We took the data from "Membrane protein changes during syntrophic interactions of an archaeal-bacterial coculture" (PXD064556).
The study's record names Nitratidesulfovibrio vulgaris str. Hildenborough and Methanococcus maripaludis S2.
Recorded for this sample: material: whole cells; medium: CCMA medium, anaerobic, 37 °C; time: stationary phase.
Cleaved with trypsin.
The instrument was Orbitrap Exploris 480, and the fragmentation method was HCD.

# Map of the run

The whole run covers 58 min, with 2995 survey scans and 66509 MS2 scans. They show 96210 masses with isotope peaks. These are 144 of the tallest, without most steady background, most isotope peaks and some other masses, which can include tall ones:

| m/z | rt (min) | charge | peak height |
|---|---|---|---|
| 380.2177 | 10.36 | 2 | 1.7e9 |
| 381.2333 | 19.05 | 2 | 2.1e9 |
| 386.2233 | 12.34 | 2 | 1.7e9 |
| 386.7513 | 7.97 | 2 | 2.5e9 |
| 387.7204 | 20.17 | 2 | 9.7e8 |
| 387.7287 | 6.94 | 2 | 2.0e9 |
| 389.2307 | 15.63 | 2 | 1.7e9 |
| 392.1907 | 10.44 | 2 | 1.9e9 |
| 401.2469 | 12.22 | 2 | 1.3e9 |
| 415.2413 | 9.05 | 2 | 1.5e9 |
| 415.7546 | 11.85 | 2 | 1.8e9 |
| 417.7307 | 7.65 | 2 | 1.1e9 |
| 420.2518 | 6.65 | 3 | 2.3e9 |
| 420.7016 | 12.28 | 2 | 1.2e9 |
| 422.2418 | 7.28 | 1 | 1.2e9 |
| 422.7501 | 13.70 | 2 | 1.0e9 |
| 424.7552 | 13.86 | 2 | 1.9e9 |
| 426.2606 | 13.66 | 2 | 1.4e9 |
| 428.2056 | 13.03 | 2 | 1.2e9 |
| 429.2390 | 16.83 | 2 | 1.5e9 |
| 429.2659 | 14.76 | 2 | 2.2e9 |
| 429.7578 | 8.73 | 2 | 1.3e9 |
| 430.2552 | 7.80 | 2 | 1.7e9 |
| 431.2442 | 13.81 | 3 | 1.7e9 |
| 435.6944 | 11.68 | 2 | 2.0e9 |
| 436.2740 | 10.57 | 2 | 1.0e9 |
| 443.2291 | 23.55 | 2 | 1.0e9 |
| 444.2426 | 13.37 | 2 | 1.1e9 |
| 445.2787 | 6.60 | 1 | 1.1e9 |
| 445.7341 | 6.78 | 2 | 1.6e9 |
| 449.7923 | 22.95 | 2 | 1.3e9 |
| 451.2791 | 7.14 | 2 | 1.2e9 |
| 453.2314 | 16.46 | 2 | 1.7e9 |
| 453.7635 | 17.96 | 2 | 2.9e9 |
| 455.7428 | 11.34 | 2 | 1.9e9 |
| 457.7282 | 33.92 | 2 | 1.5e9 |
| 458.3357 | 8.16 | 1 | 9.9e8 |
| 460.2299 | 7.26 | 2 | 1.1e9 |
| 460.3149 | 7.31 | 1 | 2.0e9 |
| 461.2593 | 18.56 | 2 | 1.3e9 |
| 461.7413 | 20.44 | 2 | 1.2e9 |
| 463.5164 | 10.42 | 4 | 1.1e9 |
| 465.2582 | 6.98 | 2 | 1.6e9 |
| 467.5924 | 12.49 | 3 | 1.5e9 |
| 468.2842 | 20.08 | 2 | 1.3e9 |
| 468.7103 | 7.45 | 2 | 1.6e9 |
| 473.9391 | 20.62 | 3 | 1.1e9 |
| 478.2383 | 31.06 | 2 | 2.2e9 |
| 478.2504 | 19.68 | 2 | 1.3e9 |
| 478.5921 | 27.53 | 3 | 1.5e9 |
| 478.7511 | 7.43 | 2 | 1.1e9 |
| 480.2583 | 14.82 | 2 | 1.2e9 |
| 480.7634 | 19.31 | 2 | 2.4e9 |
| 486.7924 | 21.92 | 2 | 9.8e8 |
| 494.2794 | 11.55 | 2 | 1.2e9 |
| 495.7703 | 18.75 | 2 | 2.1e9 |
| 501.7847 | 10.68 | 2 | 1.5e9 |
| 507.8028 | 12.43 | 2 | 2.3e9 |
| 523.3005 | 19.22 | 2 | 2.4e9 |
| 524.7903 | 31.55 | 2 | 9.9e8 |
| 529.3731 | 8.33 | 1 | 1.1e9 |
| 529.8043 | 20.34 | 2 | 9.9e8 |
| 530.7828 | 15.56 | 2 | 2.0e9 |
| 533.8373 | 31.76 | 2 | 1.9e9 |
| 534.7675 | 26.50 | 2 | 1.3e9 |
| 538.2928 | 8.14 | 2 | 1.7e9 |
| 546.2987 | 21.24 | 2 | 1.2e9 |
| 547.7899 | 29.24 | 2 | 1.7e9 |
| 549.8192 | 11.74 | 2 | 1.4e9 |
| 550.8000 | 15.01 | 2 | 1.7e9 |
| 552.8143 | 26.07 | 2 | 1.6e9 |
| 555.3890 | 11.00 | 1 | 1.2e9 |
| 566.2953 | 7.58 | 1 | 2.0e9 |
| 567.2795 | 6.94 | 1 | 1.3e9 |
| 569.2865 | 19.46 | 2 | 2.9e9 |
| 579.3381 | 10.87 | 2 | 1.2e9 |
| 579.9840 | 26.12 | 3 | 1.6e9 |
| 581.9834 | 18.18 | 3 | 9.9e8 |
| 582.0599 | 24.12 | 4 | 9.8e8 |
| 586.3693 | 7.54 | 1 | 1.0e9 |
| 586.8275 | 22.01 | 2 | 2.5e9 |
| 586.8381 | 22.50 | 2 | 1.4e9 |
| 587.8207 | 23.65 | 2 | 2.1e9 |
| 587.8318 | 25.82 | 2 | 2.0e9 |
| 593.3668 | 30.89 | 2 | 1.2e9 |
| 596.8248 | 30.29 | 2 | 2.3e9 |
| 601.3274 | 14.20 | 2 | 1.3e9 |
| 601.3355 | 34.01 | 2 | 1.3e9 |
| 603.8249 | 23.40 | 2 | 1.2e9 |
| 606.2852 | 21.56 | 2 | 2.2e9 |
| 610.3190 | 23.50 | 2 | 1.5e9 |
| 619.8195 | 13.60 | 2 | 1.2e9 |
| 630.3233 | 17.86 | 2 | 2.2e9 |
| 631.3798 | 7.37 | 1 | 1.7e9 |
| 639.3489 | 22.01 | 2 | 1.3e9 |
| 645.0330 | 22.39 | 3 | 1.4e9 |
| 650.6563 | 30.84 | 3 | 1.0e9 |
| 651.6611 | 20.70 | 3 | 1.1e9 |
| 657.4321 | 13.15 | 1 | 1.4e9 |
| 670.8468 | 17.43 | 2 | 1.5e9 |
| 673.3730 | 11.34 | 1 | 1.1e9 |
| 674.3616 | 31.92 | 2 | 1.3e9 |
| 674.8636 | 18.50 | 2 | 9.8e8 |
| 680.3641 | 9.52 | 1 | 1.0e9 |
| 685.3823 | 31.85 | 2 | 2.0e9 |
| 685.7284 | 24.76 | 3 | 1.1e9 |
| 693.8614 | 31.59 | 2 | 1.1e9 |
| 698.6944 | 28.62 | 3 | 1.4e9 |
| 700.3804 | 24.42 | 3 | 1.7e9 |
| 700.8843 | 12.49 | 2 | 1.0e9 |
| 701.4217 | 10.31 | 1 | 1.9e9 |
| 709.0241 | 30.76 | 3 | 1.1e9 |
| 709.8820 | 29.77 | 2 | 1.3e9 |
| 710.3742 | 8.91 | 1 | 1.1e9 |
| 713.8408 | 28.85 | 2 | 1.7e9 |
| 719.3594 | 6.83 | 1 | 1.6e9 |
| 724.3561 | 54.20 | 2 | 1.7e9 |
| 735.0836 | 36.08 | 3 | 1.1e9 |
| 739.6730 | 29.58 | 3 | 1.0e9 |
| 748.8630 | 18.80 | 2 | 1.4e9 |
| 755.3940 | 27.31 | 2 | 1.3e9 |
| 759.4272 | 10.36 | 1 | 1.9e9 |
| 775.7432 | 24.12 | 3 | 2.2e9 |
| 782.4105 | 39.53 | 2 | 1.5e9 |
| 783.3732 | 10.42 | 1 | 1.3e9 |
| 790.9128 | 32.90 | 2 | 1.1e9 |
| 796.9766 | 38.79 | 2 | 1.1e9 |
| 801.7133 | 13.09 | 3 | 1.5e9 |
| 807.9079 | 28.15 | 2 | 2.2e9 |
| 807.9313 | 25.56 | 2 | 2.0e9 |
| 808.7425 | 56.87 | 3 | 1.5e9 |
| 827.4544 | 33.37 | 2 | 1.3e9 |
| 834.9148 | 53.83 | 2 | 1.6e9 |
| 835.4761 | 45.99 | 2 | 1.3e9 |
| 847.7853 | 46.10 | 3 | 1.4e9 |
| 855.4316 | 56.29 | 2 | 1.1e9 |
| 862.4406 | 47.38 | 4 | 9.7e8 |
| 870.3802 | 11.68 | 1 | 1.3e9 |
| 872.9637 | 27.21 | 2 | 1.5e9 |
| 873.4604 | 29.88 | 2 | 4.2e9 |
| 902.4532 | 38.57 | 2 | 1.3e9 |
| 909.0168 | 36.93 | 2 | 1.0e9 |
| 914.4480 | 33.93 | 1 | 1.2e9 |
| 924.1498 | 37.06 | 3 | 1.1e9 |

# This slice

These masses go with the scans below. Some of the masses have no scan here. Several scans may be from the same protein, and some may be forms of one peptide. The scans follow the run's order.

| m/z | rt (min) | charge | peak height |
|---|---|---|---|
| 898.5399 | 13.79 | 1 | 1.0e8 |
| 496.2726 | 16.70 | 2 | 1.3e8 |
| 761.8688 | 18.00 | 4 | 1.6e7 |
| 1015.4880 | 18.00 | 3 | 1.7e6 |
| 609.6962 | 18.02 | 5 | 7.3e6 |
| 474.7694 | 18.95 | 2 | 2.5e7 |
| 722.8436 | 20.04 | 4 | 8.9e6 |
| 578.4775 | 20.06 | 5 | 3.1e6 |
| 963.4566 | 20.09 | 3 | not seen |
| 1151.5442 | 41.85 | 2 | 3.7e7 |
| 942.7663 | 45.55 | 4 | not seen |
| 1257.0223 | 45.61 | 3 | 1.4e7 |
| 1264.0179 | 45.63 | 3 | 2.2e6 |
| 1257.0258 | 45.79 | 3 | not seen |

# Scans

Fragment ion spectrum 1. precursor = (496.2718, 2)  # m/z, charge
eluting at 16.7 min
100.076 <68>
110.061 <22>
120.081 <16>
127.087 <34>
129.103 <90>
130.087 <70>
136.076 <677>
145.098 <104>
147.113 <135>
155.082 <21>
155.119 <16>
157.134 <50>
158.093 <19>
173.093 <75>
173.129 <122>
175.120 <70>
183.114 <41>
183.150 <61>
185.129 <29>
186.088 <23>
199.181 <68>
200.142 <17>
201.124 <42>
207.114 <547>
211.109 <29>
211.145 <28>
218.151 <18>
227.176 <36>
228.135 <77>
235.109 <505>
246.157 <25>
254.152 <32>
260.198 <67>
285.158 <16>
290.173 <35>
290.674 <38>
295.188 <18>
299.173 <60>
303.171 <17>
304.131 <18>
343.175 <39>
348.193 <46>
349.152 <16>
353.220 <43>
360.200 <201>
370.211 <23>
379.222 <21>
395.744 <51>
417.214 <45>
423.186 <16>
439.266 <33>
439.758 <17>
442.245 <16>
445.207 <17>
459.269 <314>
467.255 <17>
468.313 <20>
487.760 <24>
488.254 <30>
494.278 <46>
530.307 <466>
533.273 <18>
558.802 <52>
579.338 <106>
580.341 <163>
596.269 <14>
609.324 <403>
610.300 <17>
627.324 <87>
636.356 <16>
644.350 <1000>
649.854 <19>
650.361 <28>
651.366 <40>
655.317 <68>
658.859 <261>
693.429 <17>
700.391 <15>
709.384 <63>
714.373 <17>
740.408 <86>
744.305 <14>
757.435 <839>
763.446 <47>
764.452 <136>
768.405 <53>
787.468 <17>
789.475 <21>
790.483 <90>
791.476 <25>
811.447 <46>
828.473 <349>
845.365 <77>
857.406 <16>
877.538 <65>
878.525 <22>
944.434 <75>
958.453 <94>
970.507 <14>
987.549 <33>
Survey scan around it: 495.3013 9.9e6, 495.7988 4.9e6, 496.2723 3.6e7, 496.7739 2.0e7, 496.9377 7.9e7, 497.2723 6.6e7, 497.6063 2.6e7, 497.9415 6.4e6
Explained peaks: 136.076 is imm Y, 157.134 is int AL-CO, 158.093 is y1-NH3+, 175.120 is y1+, 185.129 is int AL, 186.088 is int NA, 200.142 is int LN-CO, 207.114 is a2+, 228.135 is int LN, 235.109 is b2+, 246.157 is y2+, 285.158 is int NAV, 299.173 is int ALN, 343.175 is y3-NH3+, 348.193 is b3+, 360.200 is y3+, 370.211 is int ALNA, 379.222 is y7++, 442.245 is y4-NH3+, 445.207 is b4-NH3+, 459.269 is y4+, 487.760 is precursor-NH3++, 530.307 is y5+, 533.273 is b5+, 627.324 is y6-NH3+, 644.350 is y6+, 740.408 is y7-NH3+, 757.435 is y7+, 811.447 is y8-NH3+, 828.473 is y8+
Likeliest peptide: YALNAVNAR
Probability: 99%
Close rivals: none in contention

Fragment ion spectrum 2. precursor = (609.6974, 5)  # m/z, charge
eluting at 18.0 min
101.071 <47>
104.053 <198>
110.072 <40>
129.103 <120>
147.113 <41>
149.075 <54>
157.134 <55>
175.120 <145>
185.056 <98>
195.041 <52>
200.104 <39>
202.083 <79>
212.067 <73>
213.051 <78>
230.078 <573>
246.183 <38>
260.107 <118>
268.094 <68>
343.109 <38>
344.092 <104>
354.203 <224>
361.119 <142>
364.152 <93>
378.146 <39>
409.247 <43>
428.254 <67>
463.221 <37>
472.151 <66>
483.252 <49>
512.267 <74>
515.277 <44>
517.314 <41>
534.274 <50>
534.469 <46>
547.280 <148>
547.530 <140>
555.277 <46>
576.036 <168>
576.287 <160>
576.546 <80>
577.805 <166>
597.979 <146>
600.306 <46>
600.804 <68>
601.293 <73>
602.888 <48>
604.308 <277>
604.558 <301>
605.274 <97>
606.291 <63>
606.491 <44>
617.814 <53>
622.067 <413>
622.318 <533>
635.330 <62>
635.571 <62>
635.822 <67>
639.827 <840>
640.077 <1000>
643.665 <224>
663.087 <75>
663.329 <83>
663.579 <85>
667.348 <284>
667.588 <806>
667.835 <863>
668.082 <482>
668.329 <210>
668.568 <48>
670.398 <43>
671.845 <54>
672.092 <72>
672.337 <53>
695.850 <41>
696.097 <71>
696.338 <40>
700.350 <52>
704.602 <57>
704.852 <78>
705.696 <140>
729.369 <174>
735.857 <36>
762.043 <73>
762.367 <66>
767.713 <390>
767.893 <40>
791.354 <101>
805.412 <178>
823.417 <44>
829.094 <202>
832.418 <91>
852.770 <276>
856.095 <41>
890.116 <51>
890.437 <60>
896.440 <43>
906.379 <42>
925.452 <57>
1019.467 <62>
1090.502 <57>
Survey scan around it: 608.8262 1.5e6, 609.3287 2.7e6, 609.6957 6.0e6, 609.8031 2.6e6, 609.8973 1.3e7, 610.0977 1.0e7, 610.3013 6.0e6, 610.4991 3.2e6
Explained peaks: 101.071 is imm Q, 104.053 is imm M, 110.072 is imm H, 175.120 is y1+, 202.083 is a2+, 212.067 is b2-H2O+, 213.051 is b2-NH3+, 230.078 is b2+, 343.109 is b3-H2O+, 344.092 is b3-NH3+, 354.203 is y6++, 361.119 is b3+, 472.151 is b4-NH3+, 512.267 is y13+++, 555.277 is y14+++, 597.979 is y15+++, 606.291 is precursor-NH3^5, 606.491 is precursor-NH3^5 isotope, 635.330 is y11++, 643.665 is y16+++, 705.696 is y17+++, 729.369 is y18+++, 767.713 is y19+++, 767.893 is y13++, 805.412 is y20+++, 823.417 is y14-H2O++, 829.094 is y21+++, 832.418 is y14++, 852.770 is y22+++
Likeliest peptide: DNMQAAIDAWHKEHQGRPHDAAAYRR
Probability: 99%
Close rivals: none in contention
Another precursor seems to contribute: KALDWPGM[+15.9949]ER, charge 2, m/z 609.80; its peaks: 428.254 is b4+, 605.274 is y5+, 791.354 is y6+, 906.379 is y7+, 1019.467 is y8+, 1090.502 is y9+

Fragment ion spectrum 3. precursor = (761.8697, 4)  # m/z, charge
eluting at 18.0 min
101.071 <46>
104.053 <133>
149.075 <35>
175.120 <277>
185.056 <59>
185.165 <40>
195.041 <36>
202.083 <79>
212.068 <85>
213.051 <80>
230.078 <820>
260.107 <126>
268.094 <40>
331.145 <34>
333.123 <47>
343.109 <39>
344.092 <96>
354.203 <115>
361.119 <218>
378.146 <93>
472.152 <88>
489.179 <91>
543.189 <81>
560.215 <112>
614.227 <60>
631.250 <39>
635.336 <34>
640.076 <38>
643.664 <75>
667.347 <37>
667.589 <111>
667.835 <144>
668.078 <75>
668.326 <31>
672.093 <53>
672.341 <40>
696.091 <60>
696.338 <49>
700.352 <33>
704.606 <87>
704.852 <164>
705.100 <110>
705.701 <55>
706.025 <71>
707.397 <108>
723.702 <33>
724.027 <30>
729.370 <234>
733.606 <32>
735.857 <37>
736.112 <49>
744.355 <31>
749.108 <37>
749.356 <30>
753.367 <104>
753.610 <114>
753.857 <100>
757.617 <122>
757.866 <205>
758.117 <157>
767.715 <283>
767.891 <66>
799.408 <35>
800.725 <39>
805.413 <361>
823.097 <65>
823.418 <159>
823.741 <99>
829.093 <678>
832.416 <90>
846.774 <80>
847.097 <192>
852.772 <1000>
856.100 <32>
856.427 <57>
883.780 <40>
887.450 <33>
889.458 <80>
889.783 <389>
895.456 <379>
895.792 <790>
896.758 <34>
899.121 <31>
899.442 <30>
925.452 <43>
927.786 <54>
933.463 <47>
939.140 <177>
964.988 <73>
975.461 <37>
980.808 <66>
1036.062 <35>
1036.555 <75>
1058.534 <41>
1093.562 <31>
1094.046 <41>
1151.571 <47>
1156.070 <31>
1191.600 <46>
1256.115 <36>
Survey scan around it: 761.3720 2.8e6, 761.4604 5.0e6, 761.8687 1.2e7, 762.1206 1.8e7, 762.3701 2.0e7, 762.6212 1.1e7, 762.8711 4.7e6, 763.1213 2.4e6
Same neutral mass as scan 2, at another charge and at about the same time. Recurring here: scan 2's y14++, y16+++, y17+++, y18+++, y19+++, y20+++, y21+++ and y22+++.
Explained peaks: 101.071 is imm Q, 104.053 is imm M, 175.120 is y1+, 202.083 is a2+, 212.068 is b2-H2O+, 213.051 is b2-NH3+, 230.078 is b2+, 260.107 is int MQ, 331.145 is int MQA, 333.123 is a3+, 343.109 is b3-H2O+, 344.092 is b3-NH3+, 354.203 is y6++, 361.119 is b3+, 472.152 is b4-NH3+, 489.179 is b4+, 543.189 is b5-NH3+, 560.215 is b5+, 614.227 is b6-NH3+, 631.250 is b6+, 635.336 is y11++, 643.664 is y16+++, 704.606 is y24++++, 704.852 is y24++++ isotope, 705.100 is y24++++ 2nd isotope, 705.701 is y17+++, 707.397 is y6+, 729.370 is y18+++, 757.617 is precursor-NH3++++, 757.866 is precursor-NH3++++ isotope, 758.117 is precursor-NH3++++ 2nd isotope, 767.715 is y19+++, 767.891 is y13++, 805.413 is y20+++, 823.418 is y14-H2O++, 829.093 is y21+++, 832.416 is y14++, 852.772 is y22+++, 887.450 is y15-H2O++, 895.456 is y23+++, 895.792 is y23+++ isotope, 939.140 is y24+++, 964.988 is y16++, 1093.562 is y18++
Likeliest peptide: DNMQAAIDAWHKEHQGRPHDAAAYRR
Probability: 99%
Close rivals: none in contention

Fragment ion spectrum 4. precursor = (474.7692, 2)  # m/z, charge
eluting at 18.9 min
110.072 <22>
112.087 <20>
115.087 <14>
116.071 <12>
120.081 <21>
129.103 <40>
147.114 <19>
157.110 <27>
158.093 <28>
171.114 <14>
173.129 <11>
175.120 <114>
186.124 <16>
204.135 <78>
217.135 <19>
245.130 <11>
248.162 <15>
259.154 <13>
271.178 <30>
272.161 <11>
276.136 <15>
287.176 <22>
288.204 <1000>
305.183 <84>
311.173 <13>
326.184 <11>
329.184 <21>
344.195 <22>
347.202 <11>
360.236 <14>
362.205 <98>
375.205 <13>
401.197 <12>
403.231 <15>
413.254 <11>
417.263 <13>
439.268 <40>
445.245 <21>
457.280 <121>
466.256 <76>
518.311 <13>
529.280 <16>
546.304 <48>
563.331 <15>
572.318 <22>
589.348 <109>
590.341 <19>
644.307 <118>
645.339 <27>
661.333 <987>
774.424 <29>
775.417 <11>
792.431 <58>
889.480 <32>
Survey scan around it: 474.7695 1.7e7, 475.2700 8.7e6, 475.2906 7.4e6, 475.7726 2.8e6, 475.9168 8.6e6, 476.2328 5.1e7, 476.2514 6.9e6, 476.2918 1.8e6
Explained peaks: 112.087 is imm R-NH3, 120.081 is imm F, 157.110 is y1-H2O+, 158.093 is y1-NH3+, 175.120 is y1+, 271.178 is y2-NH3+, 288.204 is y2+, 403.231 is y3+, 417.263 is b3+, 466.256 is precursor-NH3++, 518.311 is a4+, 529.280 is b4-NH3+, 546.304 is b4+, 644.307 is b5-NH3+, 661.333 is b5+, 774.424 is b6+, 792.431 is y6+
Likeliest peptide: RFLEDIR
Probability: 99%
Close rivals: none in contention

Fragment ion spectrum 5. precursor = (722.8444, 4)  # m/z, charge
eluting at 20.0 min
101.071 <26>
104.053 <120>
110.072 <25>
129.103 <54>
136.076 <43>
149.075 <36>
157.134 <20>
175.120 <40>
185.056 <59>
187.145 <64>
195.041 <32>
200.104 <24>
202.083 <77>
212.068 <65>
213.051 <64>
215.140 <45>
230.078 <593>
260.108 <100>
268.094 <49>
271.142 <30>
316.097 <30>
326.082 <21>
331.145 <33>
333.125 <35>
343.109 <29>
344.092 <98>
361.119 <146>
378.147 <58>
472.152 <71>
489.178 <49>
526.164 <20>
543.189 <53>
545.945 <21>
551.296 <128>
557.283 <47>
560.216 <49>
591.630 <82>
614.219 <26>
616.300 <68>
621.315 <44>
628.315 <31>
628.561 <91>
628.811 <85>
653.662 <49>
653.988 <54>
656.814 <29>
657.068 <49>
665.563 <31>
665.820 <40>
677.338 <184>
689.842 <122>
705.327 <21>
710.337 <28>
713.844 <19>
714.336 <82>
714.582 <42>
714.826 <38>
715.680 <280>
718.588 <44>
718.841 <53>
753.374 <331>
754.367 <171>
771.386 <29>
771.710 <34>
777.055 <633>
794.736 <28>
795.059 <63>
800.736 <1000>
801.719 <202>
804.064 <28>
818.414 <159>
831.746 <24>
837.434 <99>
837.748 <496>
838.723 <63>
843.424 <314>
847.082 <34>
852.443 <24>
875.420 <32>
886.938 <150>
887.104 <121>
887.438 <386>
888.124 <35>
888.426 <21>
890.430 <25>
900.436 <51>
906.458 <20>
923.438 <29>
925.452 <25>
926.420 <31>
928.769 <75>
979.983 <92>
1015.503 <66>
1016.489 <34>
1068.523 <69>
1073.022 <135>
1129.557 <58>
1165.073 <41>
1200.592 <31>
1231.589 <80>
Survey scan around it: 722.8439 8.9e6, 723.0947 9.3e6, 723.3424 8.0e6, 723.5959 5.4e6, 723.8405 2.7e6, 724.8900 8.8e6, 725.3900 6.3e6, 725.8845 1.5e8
Against scan 3, the neutral mass is about 156.10 Da lighter. The peaks in common include that scan's b2+, b3+, b4+, b5+ and y1+. Shifted by that mass, divided by the ion's charge: that scan's y6+ to 551.296 (y5+ here), y11++ to 557.283 (y10++ here), y13++ to 689.842 (y12++ here), y14++ to 754.367 (y13++ here), y16++ to 886.938 (y15++ here).
Explained peaks: 101.071 is imm Q, 104.053 is imm M, 110.072 is imm H, 136.076 is imm Y, 175.120 is y1+, 200.104 is int QA, 202.083 is a2+, 212.068 is b2-H2O+, 213.051 is b2-NH3+, 230.078 is b2+, 260.108 is int MQ, 271.142 is int QAA, 331.145 is int MQA, 333.125 is a3+, 343.109 is b3-H2O+, 344.092 is b3-NH3+, 361.119 is b3+, 472.152 is b4-NH3+, 489.178 is b4+, 543.189 is b5-NH3+, 545.945 is y14+++, 551.296 is y5+, 557.283 is y10++, 560.216 is b5+, 591.630 is y15+++, 621.315 is y11++, 653.662 is y16+++, 677.338 is y17+++, 689.842 is y12++, 715.680 is y18+++, 718.588 is precursor-NH3++++, 718.841 is precursor-NH3++++ isotope, 753.374 is y19+++, 754.367 is y13++, 777.055 is y20+++, 800.736 is y21+++, 818.414 is y14++, 843.424 is y22+++, 886.938 is y15++, 887.104 is y23+++, 900.436 is y8+, 979.983 is y16++, 1015.503 is y17++, 1073.022 is y18++, 1129.557 is y19++, 1165.073 is y20++, 1200.592 is y21++
Likeliest peptide: DNMQAAIDAWHKEHQGRPHDAAAYR
Probability: 99%
Close rivals: none in contention

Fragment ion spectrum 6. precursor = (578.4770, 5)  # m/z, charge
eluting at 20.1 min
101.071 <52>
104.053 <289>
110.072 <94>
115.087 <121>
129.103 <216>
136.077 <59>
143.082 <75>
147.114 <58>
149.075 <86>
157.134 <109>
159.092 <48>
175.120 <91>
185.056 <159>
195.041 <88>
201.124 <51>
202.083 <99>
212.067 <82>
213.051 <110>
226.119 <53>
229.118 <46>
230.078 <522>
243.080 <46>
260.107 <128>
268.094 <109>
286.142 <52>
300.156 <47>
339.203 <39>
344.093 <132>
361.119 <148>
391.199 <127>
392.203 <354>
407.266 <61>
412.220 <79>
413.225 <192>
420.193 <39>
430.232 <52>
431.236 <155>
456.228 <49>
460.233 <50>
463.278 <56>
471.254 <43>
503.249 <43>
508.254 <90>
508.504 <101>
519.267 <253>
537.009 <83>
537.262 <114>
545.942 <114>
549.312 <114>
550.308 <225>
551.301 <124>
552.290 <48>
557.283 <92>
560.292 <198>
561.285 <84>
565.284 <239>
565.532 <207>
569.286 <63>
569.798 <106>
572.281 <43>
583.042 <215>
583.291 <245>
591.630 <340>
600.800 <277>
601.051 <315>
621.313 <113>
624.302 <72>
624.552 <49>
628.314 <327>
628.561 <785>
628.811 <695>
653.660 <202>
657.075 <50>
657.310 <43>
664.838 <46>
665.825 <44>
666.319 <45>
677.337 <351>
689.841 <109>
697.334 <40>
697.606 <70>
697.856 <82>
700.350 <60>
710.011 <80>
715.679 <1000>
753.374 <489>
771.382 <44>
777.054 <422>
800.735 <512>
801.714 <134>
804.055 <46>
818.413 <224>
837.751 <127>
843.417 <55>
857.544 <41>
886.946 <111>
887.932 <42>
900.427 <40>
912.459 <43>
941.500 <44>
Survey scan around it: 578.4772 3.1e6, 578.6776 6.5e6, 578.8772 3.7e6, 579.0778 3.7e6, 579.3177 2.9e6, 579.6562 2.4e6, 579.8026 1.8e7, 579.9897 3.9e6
Same neutral mass as scan 5, in a different charge state and at about the same time. Recurring here: scan 5's y15+++, y16+++, y17+++, y18+++, y19+++, y20+++, y21+++ and y22+++.
Explained peaks: 101.071 is imm Q, 104.053 is imm M, 110.072 is imm H, 115.087 is int AA-CO, 136.077 is imm Y, 143.082 is int AA, 159.092 is imm W, 175.120 is y1+, 201.124 is int ID-CO, 202.083 is a2+, 212.067 is b2-H2O+, 213.051 is b2-NH3+, 229.118 is int ID, 230.078 is b2+, 260.107 is int MQ, 300.156 is int AID, 344.093 is b3-NH3+, 361.119 is b3+, 460.233 is y12+++, 503.249 is y13+++, 545.942 is y14+++, 551.301 is y5+, 557.283 is y10++, 591.630 is y15+++, 621.313 is y11++, 653.660 is y16+++, 666.319 is y6+, 677.337 is y17+++, 689.841 is y12++, 715.679 is y18+++, 753.374 is y19+++, 777.054 is y20+++, 800.735 is y21+++, 818.413 is y14++, 843.417 is y22+++, 886.946 is y15++
Likeliest peptide: DNMQAAIDAWHKEHQGRPHDAAAYR
Probability: 99%
Close rivals: none in contention

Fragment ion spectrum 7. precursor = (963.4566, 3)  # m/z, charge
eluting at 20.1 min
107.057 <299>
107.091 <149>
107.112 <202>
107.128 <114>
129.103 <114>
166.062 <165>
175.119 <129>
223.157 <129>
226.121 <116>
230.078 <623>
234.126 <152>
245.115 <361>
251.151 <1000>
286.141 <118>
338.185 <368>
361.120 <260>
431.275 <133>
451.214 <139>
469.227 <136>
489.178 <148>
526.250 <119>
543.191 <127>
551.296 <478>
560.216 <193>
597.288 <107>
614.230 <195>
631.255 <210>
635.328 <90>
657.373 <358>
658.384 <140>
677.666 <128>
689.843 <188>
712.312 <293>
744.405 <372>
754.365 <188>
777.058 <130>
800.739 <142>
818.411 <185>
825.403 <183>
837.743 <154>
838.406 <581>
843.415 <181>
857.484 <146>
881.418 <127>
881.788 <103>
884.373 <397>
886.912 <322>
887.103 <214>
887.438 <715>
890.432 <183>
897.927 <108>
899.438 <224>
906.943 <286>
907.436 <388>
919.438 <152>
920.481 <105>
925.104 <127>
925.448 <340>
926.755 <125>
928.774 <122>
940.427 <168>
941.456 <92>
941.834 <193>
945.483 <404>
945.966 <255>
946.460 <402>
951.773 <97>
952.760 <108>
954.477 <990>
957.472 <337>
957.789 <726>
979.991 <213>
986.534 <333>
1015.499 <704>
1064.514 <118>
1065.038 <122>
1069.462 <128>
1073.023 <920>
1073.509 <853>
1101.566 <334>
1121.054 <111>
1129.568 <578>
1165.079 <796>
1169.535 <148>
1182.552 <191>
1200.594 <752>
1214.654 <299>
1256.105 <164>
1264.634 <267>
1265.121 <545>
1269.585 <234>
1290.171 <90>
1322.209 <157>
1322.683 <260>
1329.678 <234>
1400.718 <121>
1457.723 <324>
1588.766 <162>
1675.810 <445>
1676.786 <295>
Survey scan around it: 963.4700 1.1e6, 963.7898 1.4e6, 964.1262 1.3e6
Same neutral mass as scan 5, in a different charge state and at about the same time. The peaks in common include scan 5's y16++, y17++, y18++, y19++, y20++, y21++, y22+++ and y23+++.
Explained peaks: 175.119 is y1+, 230.078 is b2+, 338.185 is y2+, 361.120 is b3+, 489.178 is b4+, 543.191 is b5-NH3+, 551.296 is y5+, 560.216 is b5+, 614.230 is b6-NH3+, 631.255 is b6+, 689.843 is y12++, 754.365 is y13++, 818.411 is y14++, 843.415 is y22+++, 887.103 is y23+++, 957.789 is precursor-NH3+++, 979.991 is y16++, 1015.499 is y17++, 1064.514 is y18-NH3++, 1073.023 is y18++, 1121.054 is y19-NH3++, 1129.568 is y19++, 1165.079 is y20++, 1169.535 is b20++, 1200.594 is y21++, 1256.105 is y22-NH3++, 1264.634 is y22++
Likeliest peptide: DNMQAAIDAWHKEHQGRPHDAAAYR
Probability: 99%
Close rivals: none in contention

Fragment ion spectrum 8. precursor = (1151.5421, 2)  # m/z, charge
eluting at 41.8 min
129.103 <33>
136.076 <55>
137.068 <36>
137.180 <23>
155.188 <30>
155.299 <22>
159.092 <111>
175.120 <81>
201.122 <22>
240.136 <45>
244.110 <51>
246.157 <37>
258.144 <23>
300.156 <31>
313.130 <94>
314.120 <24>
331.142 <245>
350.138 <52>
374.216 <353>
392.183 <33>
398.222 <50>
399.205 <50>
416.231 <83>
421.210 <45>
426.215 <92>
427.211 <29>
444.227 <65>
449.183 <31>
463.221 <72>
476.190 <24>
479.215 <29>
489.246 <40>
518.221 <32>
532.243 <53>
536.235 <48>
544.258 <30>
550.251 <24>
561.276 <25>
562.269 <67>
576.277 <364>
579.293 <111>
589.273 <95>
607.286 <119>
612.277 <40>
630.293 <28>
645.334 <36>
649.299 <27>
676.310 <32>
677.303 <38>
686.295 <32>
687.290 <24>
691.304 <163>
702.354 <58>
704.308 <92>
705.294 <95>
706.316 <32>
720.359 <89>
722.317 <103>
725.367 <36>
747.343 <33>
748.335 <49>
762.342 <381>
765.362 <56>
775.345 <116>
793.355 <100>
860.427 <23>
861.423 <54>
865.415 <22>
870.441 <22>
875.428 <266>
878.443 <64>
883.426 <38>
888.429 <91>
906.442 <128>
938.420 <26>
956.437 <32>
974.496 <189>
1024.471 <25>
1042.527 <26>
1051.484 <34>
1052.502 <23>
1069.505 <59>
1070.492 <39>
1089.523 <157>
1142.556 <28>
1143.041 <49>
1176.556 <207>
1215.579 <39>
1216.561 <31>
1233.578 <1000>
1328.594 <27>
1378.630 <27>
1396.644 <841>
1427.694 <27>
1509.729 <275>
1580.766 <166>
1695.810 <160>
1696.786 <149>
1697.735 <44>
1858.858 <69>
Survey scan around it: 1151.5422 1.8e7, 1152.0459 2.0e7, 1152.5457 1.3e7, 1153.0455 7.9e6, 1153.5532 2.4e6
Explained peaks: 136.076 is imm Y, 159.092 is imm W, 175.120 is y1+, 244.110 is b2+, 246.157 is y2+, 300.156 is int DAL, 313.130 is b3-H2O+, 331.142 is b3+, 350.138 is int YDA, 374.216 is y4+, 392.183 is int LYD, 416.231 is a4+, 421.210 is int GSLY, 426.215 is b4-H2O+, 444.227 is b4+, 463.221 is int LYDA, 479.215 is int SLYD, 489.246 is y5+, 576.277 is y6+, 579.293 is a5+, 607.286 is b5+, 691.304 is y7+, 704.308 is b6-H2O+, 722.317 is b6+, 762.342 is y8+, 765.362 is a7+, 775.345 is b7-H2O+, 793.355 is b7+, 875.428 is y9+, 878.443 is a8+, 888.429 is b8-H2O+, 906.442 is b8+, 974.496 is y10+, 1069.505 is b9+, 1089.523 is y11+, 1176.556 is y12+, 1216.561 is y13-NH3+, 1233.578 is y13+, 1328.594 is b12+, 1378.630 is y14-H2O+, 1396.644 is y14+, 1509.729 is y15+, 1580.766 is y16+, 1858.858 is y18+
Likeliest peptide: WGSLYDALYGSDVIADSDGAAR
Probability: 98%
Close rivals: none in contention

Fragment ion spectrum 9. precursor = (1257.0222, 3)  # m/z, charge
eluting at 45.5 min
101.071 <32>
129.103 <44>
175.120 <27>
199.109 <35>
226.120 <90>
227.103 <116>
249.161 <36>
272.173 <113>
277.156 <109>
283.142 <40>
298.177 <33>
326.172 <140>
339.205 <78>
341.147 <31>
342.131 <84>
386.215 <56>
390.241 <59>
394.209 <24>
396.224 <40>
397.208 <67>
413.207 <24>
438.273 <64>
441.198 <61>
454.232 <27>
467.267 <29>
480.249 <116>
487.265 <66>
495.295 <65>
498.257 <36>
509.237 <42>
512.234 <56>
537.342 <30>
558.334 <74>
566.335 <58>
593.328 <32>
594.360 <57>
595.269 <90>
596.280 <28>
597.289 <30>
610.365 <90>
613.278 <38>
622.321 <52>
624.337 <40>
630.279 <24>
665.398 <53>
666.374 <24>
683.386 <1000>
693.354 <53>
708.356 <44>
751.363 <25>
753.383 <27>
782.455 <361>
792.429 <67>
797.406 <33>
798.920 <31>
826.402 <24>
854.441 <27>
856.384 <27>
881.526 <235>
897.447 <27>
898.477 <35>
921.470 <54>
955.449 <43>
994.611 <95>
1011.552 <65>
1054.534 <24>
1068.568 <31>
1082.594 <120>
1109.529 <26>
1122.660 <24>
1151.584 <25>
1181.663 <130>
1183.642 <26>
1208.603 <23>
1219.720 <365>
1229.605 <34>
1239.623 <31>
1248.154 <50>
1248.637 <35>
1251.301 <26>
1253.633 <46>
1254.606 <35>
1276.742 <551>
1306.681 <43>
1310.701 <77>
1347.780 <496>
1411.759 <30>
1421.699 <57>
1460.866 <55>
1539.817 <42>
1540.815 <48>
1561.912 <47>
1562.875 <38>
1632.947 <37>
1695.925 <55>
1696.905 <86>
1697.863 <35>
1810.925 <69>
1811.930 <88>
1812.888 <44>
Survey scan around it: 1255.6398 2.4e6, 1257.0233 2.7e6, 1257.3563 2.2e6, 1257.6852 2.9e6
Explained peaks: 101.071 is imm Q, 175.120 is y1+, 199.109 is int PE-CO, 226.120 is int PQ, 227.103 is int PE, 249.161 is a2+, 272.173 is y2+, 277.156 is b2+, 283.142 is int GPQ, 298.177 is int PVT, 326.172 is int PEV, 339.205 is int PQL, 341.147 is int PQD, 342.131 is int DPE, 386.215 is y3+, 390.241 is b3+, 394.209 is int PAPQ, 396.224 is int GPQL, 397.208 is int PEVA, 438.273 is int PQLV, 441.198 is int VDPE, 454.232 is int PQDL, 487.265 is y4+, 498.257 is int PEVAT, 509.237 is int PAPQD, 537.342 is int PQLVV, 558.334 is b5+, 610.365 is y11++, 622.321 is int PAPQDL, 624.337 is int PQDLAV, 683.386 is y6+, 782.455 is y7+, 881.526 is y8+, 898.477 is b8+, 994.611 is y9+, 1011.552 is b9+, 1082.594 is b10+, 1122.660 is y10+, 1181.663 is b11+, 1219.720 is y11+, 1276.742 is y12+, 1310.701 is b12+, 1347.780 is y13+, 1411.759 is b13+, 1460.866 is y14+, 1539.817 is b14+, 1540.815 is b14+ isotope, 1561.912 is y15+, 1632.947 is y16+, 1810.925 is b17+, 1811.930 is b17+ isotope
Likeliest peptide: YLLPAPQDLAVETQGVDPEVATIAGPQLVVPVTNPR with an M+1 precursor
Probability: 99%
Close rivals: none in contention

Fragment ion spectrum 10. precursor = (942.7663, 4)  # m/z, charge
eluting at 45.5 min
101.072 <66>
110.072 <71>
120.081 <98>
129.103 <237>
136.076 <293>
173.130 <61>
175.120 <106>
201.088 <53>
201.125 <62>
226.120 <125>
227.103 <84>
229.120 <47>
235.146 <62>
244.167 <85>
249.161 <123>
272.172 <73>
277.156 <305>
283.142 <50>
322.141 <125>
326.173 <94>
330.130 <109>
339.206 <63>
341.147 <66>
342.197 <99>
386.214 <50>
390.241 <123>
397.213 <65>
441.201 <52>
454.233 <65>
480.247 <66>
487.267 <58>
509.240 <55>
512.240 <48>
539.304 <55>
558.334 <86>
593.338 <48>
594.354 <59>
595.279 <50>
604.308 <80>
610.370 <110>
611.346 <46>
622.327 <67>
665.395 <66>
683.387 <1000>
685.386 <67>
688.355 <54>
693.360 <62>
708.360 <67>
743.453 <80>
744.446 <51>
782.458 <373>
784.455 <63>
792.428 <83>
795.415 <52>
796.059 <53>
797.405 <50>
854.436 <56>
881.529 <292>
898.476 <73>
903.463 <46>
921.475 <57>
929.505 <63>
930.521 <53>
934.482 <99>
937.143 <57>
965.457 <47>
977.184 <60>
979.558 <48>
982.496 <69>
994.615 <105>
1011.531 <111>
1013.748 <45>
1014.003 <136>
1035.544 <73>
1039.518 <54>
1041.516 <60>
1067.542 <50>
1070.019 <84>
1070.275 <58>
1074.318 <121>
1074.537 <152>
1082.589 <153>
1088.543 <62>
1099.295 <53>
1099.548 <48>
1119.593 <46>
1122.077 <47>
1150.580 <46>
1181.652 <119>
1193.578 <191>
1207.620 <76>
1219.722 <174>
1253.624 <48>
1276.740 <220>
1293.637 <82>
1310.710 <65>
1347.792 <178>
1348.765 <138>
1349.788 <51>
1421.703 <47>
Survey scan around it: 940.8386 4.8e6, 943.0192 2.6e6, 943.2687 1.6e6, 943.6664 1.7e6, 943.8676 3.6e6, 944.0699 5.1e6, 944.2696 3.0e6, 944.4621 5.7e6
Explained peaks: 101.072 is imm Q, 136.076 is imm Y, 173.130 is int VT-CO, 175.120 is y1+, 201.125 is int VT, 226.120 is int PQ, 227.103 is int PE, 229.120 is int DL, 249.161 is a2+, 272.172 is y2+, 277.156 is b2+, 283.142 is int GPQ, 326.173 is int PEV, 339.206 is int PQL, 341.147 is int PQD, 342.197 is y6++, 386.214 is y3+, 390.241 is b3+, 397.213 is int PEVA, 441.201 is int VDPE, 454.233 is int PQDL, 487.267 is y4+, 509.240 is int PAPQD, 558.334 is b5+, 610.370 is y11++, 611.346 is int PEVATI, 622.327 is int PAPQDL, 665.395 is y13-H2O++, 683.387 is y6+, 782.458 is y7+, 881.529 is y8+, 898.476 is b8+, 979.558 is y19++, 994.615 is y9+, 1082.589 is b10+, 1181.652 is b11+, 1219.722 is y11+, 1276.740 is y12+, 1310.710 is b12+, 1347.792 is y13+
Likeliest peptide: YLLPAPQDLAVETQGVDPEVATIAGPQLVVPVTNPR
Probability: 99%
Close rivals: none in contention

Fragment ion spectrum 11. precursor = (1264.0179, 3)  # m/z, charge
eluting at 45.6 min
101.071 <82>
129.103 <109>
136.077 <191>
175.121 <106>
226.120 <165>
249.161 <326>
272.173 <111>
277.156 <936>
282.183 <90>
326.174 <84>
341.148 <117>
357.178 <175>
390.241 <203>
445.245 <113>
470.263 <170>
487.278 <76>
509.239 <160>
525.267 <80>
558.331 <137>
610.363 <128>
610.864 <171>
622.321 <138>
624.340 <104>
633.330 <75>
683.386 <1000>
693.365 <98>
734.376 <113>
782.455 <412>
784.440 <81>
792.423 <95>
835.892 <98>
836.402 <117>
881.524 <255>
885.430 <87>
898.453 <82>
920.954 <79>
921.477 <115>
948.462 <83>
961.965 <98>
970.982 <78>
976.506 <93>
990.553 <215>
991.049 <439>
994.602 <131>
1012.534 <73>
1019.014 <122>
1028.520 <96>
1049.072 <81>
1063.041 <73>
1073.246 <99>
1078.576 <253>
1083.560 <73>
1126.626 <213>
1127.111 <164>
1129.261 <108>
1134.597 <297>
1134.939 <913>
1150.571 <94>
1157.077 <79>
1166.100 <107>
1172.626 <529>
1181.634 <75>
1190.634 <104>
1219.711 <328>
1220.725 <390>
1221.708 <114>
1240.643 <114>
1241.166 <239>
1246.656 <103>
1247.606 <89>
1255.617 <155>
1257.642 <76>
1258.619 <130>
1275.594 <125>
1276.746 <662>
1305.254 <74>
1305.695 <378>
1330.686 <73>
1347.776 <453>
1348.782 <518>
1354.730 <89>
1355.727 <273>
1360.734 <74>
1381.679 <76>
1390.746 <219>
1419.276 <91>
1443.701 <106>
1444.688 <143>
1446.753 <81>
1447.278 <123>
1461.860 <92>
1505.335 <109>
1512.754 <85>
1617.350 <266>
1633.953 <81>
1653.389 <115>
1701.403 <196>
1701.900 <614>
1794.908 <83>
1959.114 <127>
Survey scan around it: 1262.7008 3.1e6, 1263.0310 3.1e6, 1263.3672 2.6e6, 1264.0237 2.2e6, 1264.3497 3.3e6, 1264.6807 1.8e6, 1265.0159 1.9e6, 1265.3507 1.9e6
Explained peaks: 101.071 is imm Q, 136.077 is imm Y, 175.121 is y1+, 226.120 is int AGP, 249.161 is a2+, 272.173 is y2+, 277.156 is b2+, 282.183 is int LPA, 341.148 is int PQD, 357.178 is int QDL, 390.241 is b3+, 509.239 is int PAPQD, 525.267 is int PQDLA, 558.331 is b5+, 610.363 is y11++, 610.864 is y11++ isotope, 622.321 is int PAPQDL, 624.340 is int PQDLAV, 683.386 is y6+, 782.455 is y7+, 881.524 is y8+, 990.553 is y19++, 991.049 is y19++ isotope, 994.602 is y9+, 1219.711 is y11+, 1220.725 is y11+ isotope, 1276.746 is y12+, 1347.776 is y13+, 1348.782 is y13+ isotope, 1354.730 is y26++
Likeliest peptide: YLLPAPQDLAVETQGVDPEVATIAGPQLVVPVTNPR, carrying a sodium ion in place of a proton (+21.982 Da) at an undetermined site
Probability: 40%
Close rivals: something unlisted (60%)

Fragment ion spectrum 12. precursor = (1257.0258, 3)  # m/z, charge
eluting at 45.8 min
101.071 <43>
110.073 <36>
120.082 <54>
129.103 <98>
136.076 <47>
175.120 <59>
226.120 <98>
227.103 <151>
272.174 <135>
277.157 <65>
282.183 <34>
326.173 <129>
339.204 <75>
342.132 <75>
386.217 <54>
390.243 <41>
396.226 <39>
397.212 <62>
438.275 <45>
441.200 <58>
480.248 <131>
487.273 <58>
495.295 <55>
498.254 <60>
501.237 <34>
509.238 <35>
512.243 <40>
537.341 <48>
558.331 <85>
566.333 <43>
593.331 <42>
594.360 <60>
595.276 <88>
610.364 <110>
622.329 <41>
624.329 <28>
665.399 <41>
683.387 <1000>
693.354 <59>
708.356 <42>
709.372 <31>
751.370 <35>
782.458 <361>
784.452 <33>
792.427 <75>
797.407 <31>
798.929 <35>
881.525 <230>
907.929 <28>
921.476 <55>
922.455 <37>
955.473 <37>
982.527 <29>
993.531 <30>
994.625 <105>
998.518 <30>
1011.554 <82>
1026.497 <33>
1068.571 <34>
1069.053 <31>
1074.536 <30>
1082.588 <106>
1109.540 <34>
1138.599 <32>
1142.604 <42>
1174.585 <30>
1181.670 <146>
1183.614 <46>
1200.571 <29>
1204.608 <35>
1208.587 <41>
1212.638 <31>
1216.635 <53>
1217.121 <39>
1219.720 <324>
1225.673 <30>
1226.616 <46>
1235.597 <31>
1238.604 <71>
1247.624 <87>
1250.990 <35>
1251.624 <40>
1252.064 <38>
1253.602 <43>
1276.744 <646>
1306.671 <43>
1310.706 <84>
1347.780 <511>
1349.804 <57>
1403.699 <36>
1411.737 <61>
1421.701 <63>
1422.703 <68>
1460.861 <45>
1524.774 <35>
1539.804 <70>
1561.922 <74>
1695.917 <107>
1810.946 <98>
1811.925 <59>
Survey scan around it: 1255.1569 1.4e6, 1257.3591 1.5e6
Explained peaks: 101.071 is imm Q, 136.076 is imm Y, 175.120 is y1+, 226.120 is int PQ, 227.103 is int PE, 272.174 is y2+, 277.157 is b2+, 282.183 is int LPA, 326.173 is int PEV, 339.204 is int PQL, 342.132 is int DPE, 386.217 is y3+, 390.243 is b3+, 396.226 is int GPQL, 397.212 is int PEVA, 438.275 is int PQLV, 441.200 is int VDPE, 509.238 is int PAPQD, 537.341 is int PQLVV, 558.331 is b5+, 610.364 is y11++, 665.399 is y13-H2O++, 683.387 is y6+, 782.458 is y7+, 881.525 is y8+, 1011.554 is b9+, 1082.588 is b10+, 1181.670 is b11+, 1219.720 is y11+, 1276.744 is y12+, 1310.706 is b12+, 1347.780 is y13+, 1411.737 is b13+, 1460.861 is y14+, 1539.804 is b14+, 1561.922 is y15+, 1695.917 is b16+, 1810.946 is b17+
Likeliest peptide: YLLPAPQDLAVETQGVDPEVATIAGPQLVVPVTNPR with an M+1 precursor
Probability: 99%
Close rivals: none in contention

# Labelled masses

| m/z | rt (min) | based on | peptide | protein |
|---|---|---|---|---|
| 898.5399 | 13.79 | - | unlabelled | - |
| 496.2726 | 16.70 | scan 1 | YALNAVNAR | glcB |
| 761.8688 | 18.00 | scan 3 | DNMQAAIDAWHKEHQGRPHDAAAYRR | glcB |
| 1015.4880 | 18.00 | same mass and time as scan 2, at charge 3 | DNMQAAIDAWHKEHQGRPHDAAAYRR | glcB |
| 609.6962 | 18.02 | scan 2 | DNMQAAIDAWHKEHQGRPHDAAAYRR | glcB |
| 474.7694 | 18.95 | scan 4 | RFLEDIR | glcB |
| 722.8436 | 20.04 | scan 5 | DNMQAAIDAWHKEHQGRPHDAAAYR | glcB |
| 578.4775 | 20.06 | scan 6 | DNMQAAIDAWHKEHQGRPHDAAAYR | glcB |
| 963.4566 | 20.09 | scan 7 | DNMQAAIDAWHKEHQGRPHDAAAYR | glcB |
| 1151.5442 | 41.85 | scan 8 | WGSLYDALYGSDVIADSDGAAR | glcB |
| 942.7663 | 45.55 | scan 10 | YLLPAPQDLAVETQGVDPEVATIAGPQLVVPVTNPR | glcB |
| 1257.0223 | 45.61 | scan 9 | YLLPAPQDLAVETQGVDPEVATIAGPQLVVPVTNPR with an M+1 precursor | glcB |
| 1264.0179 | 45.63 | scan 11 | YLLPAPQDLAVETQGVDPEVATIAGPQLVVPVTNPR, carrying a sodium ion in place of a proton (+21.982 Da) at an undetermined site (only a guess) | glcB, if the peptide is right |
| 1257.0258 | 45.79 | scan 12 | YLLPAPQDLAVETQGVDPEVATIAGPQLVVPVTNPR with an M+1 precursor | glcB |

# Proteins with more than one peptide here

- Scans 1, 2, 3, 4, 5, 6, 7, 8, 9, 10 and 12: 6 peptides of Malate synthase G (glcB, Q72E78, Nitratidesulfovibrio vulgaris). These scans cover residues 58-156 of its 729 residues. Scan 11 may belong here too.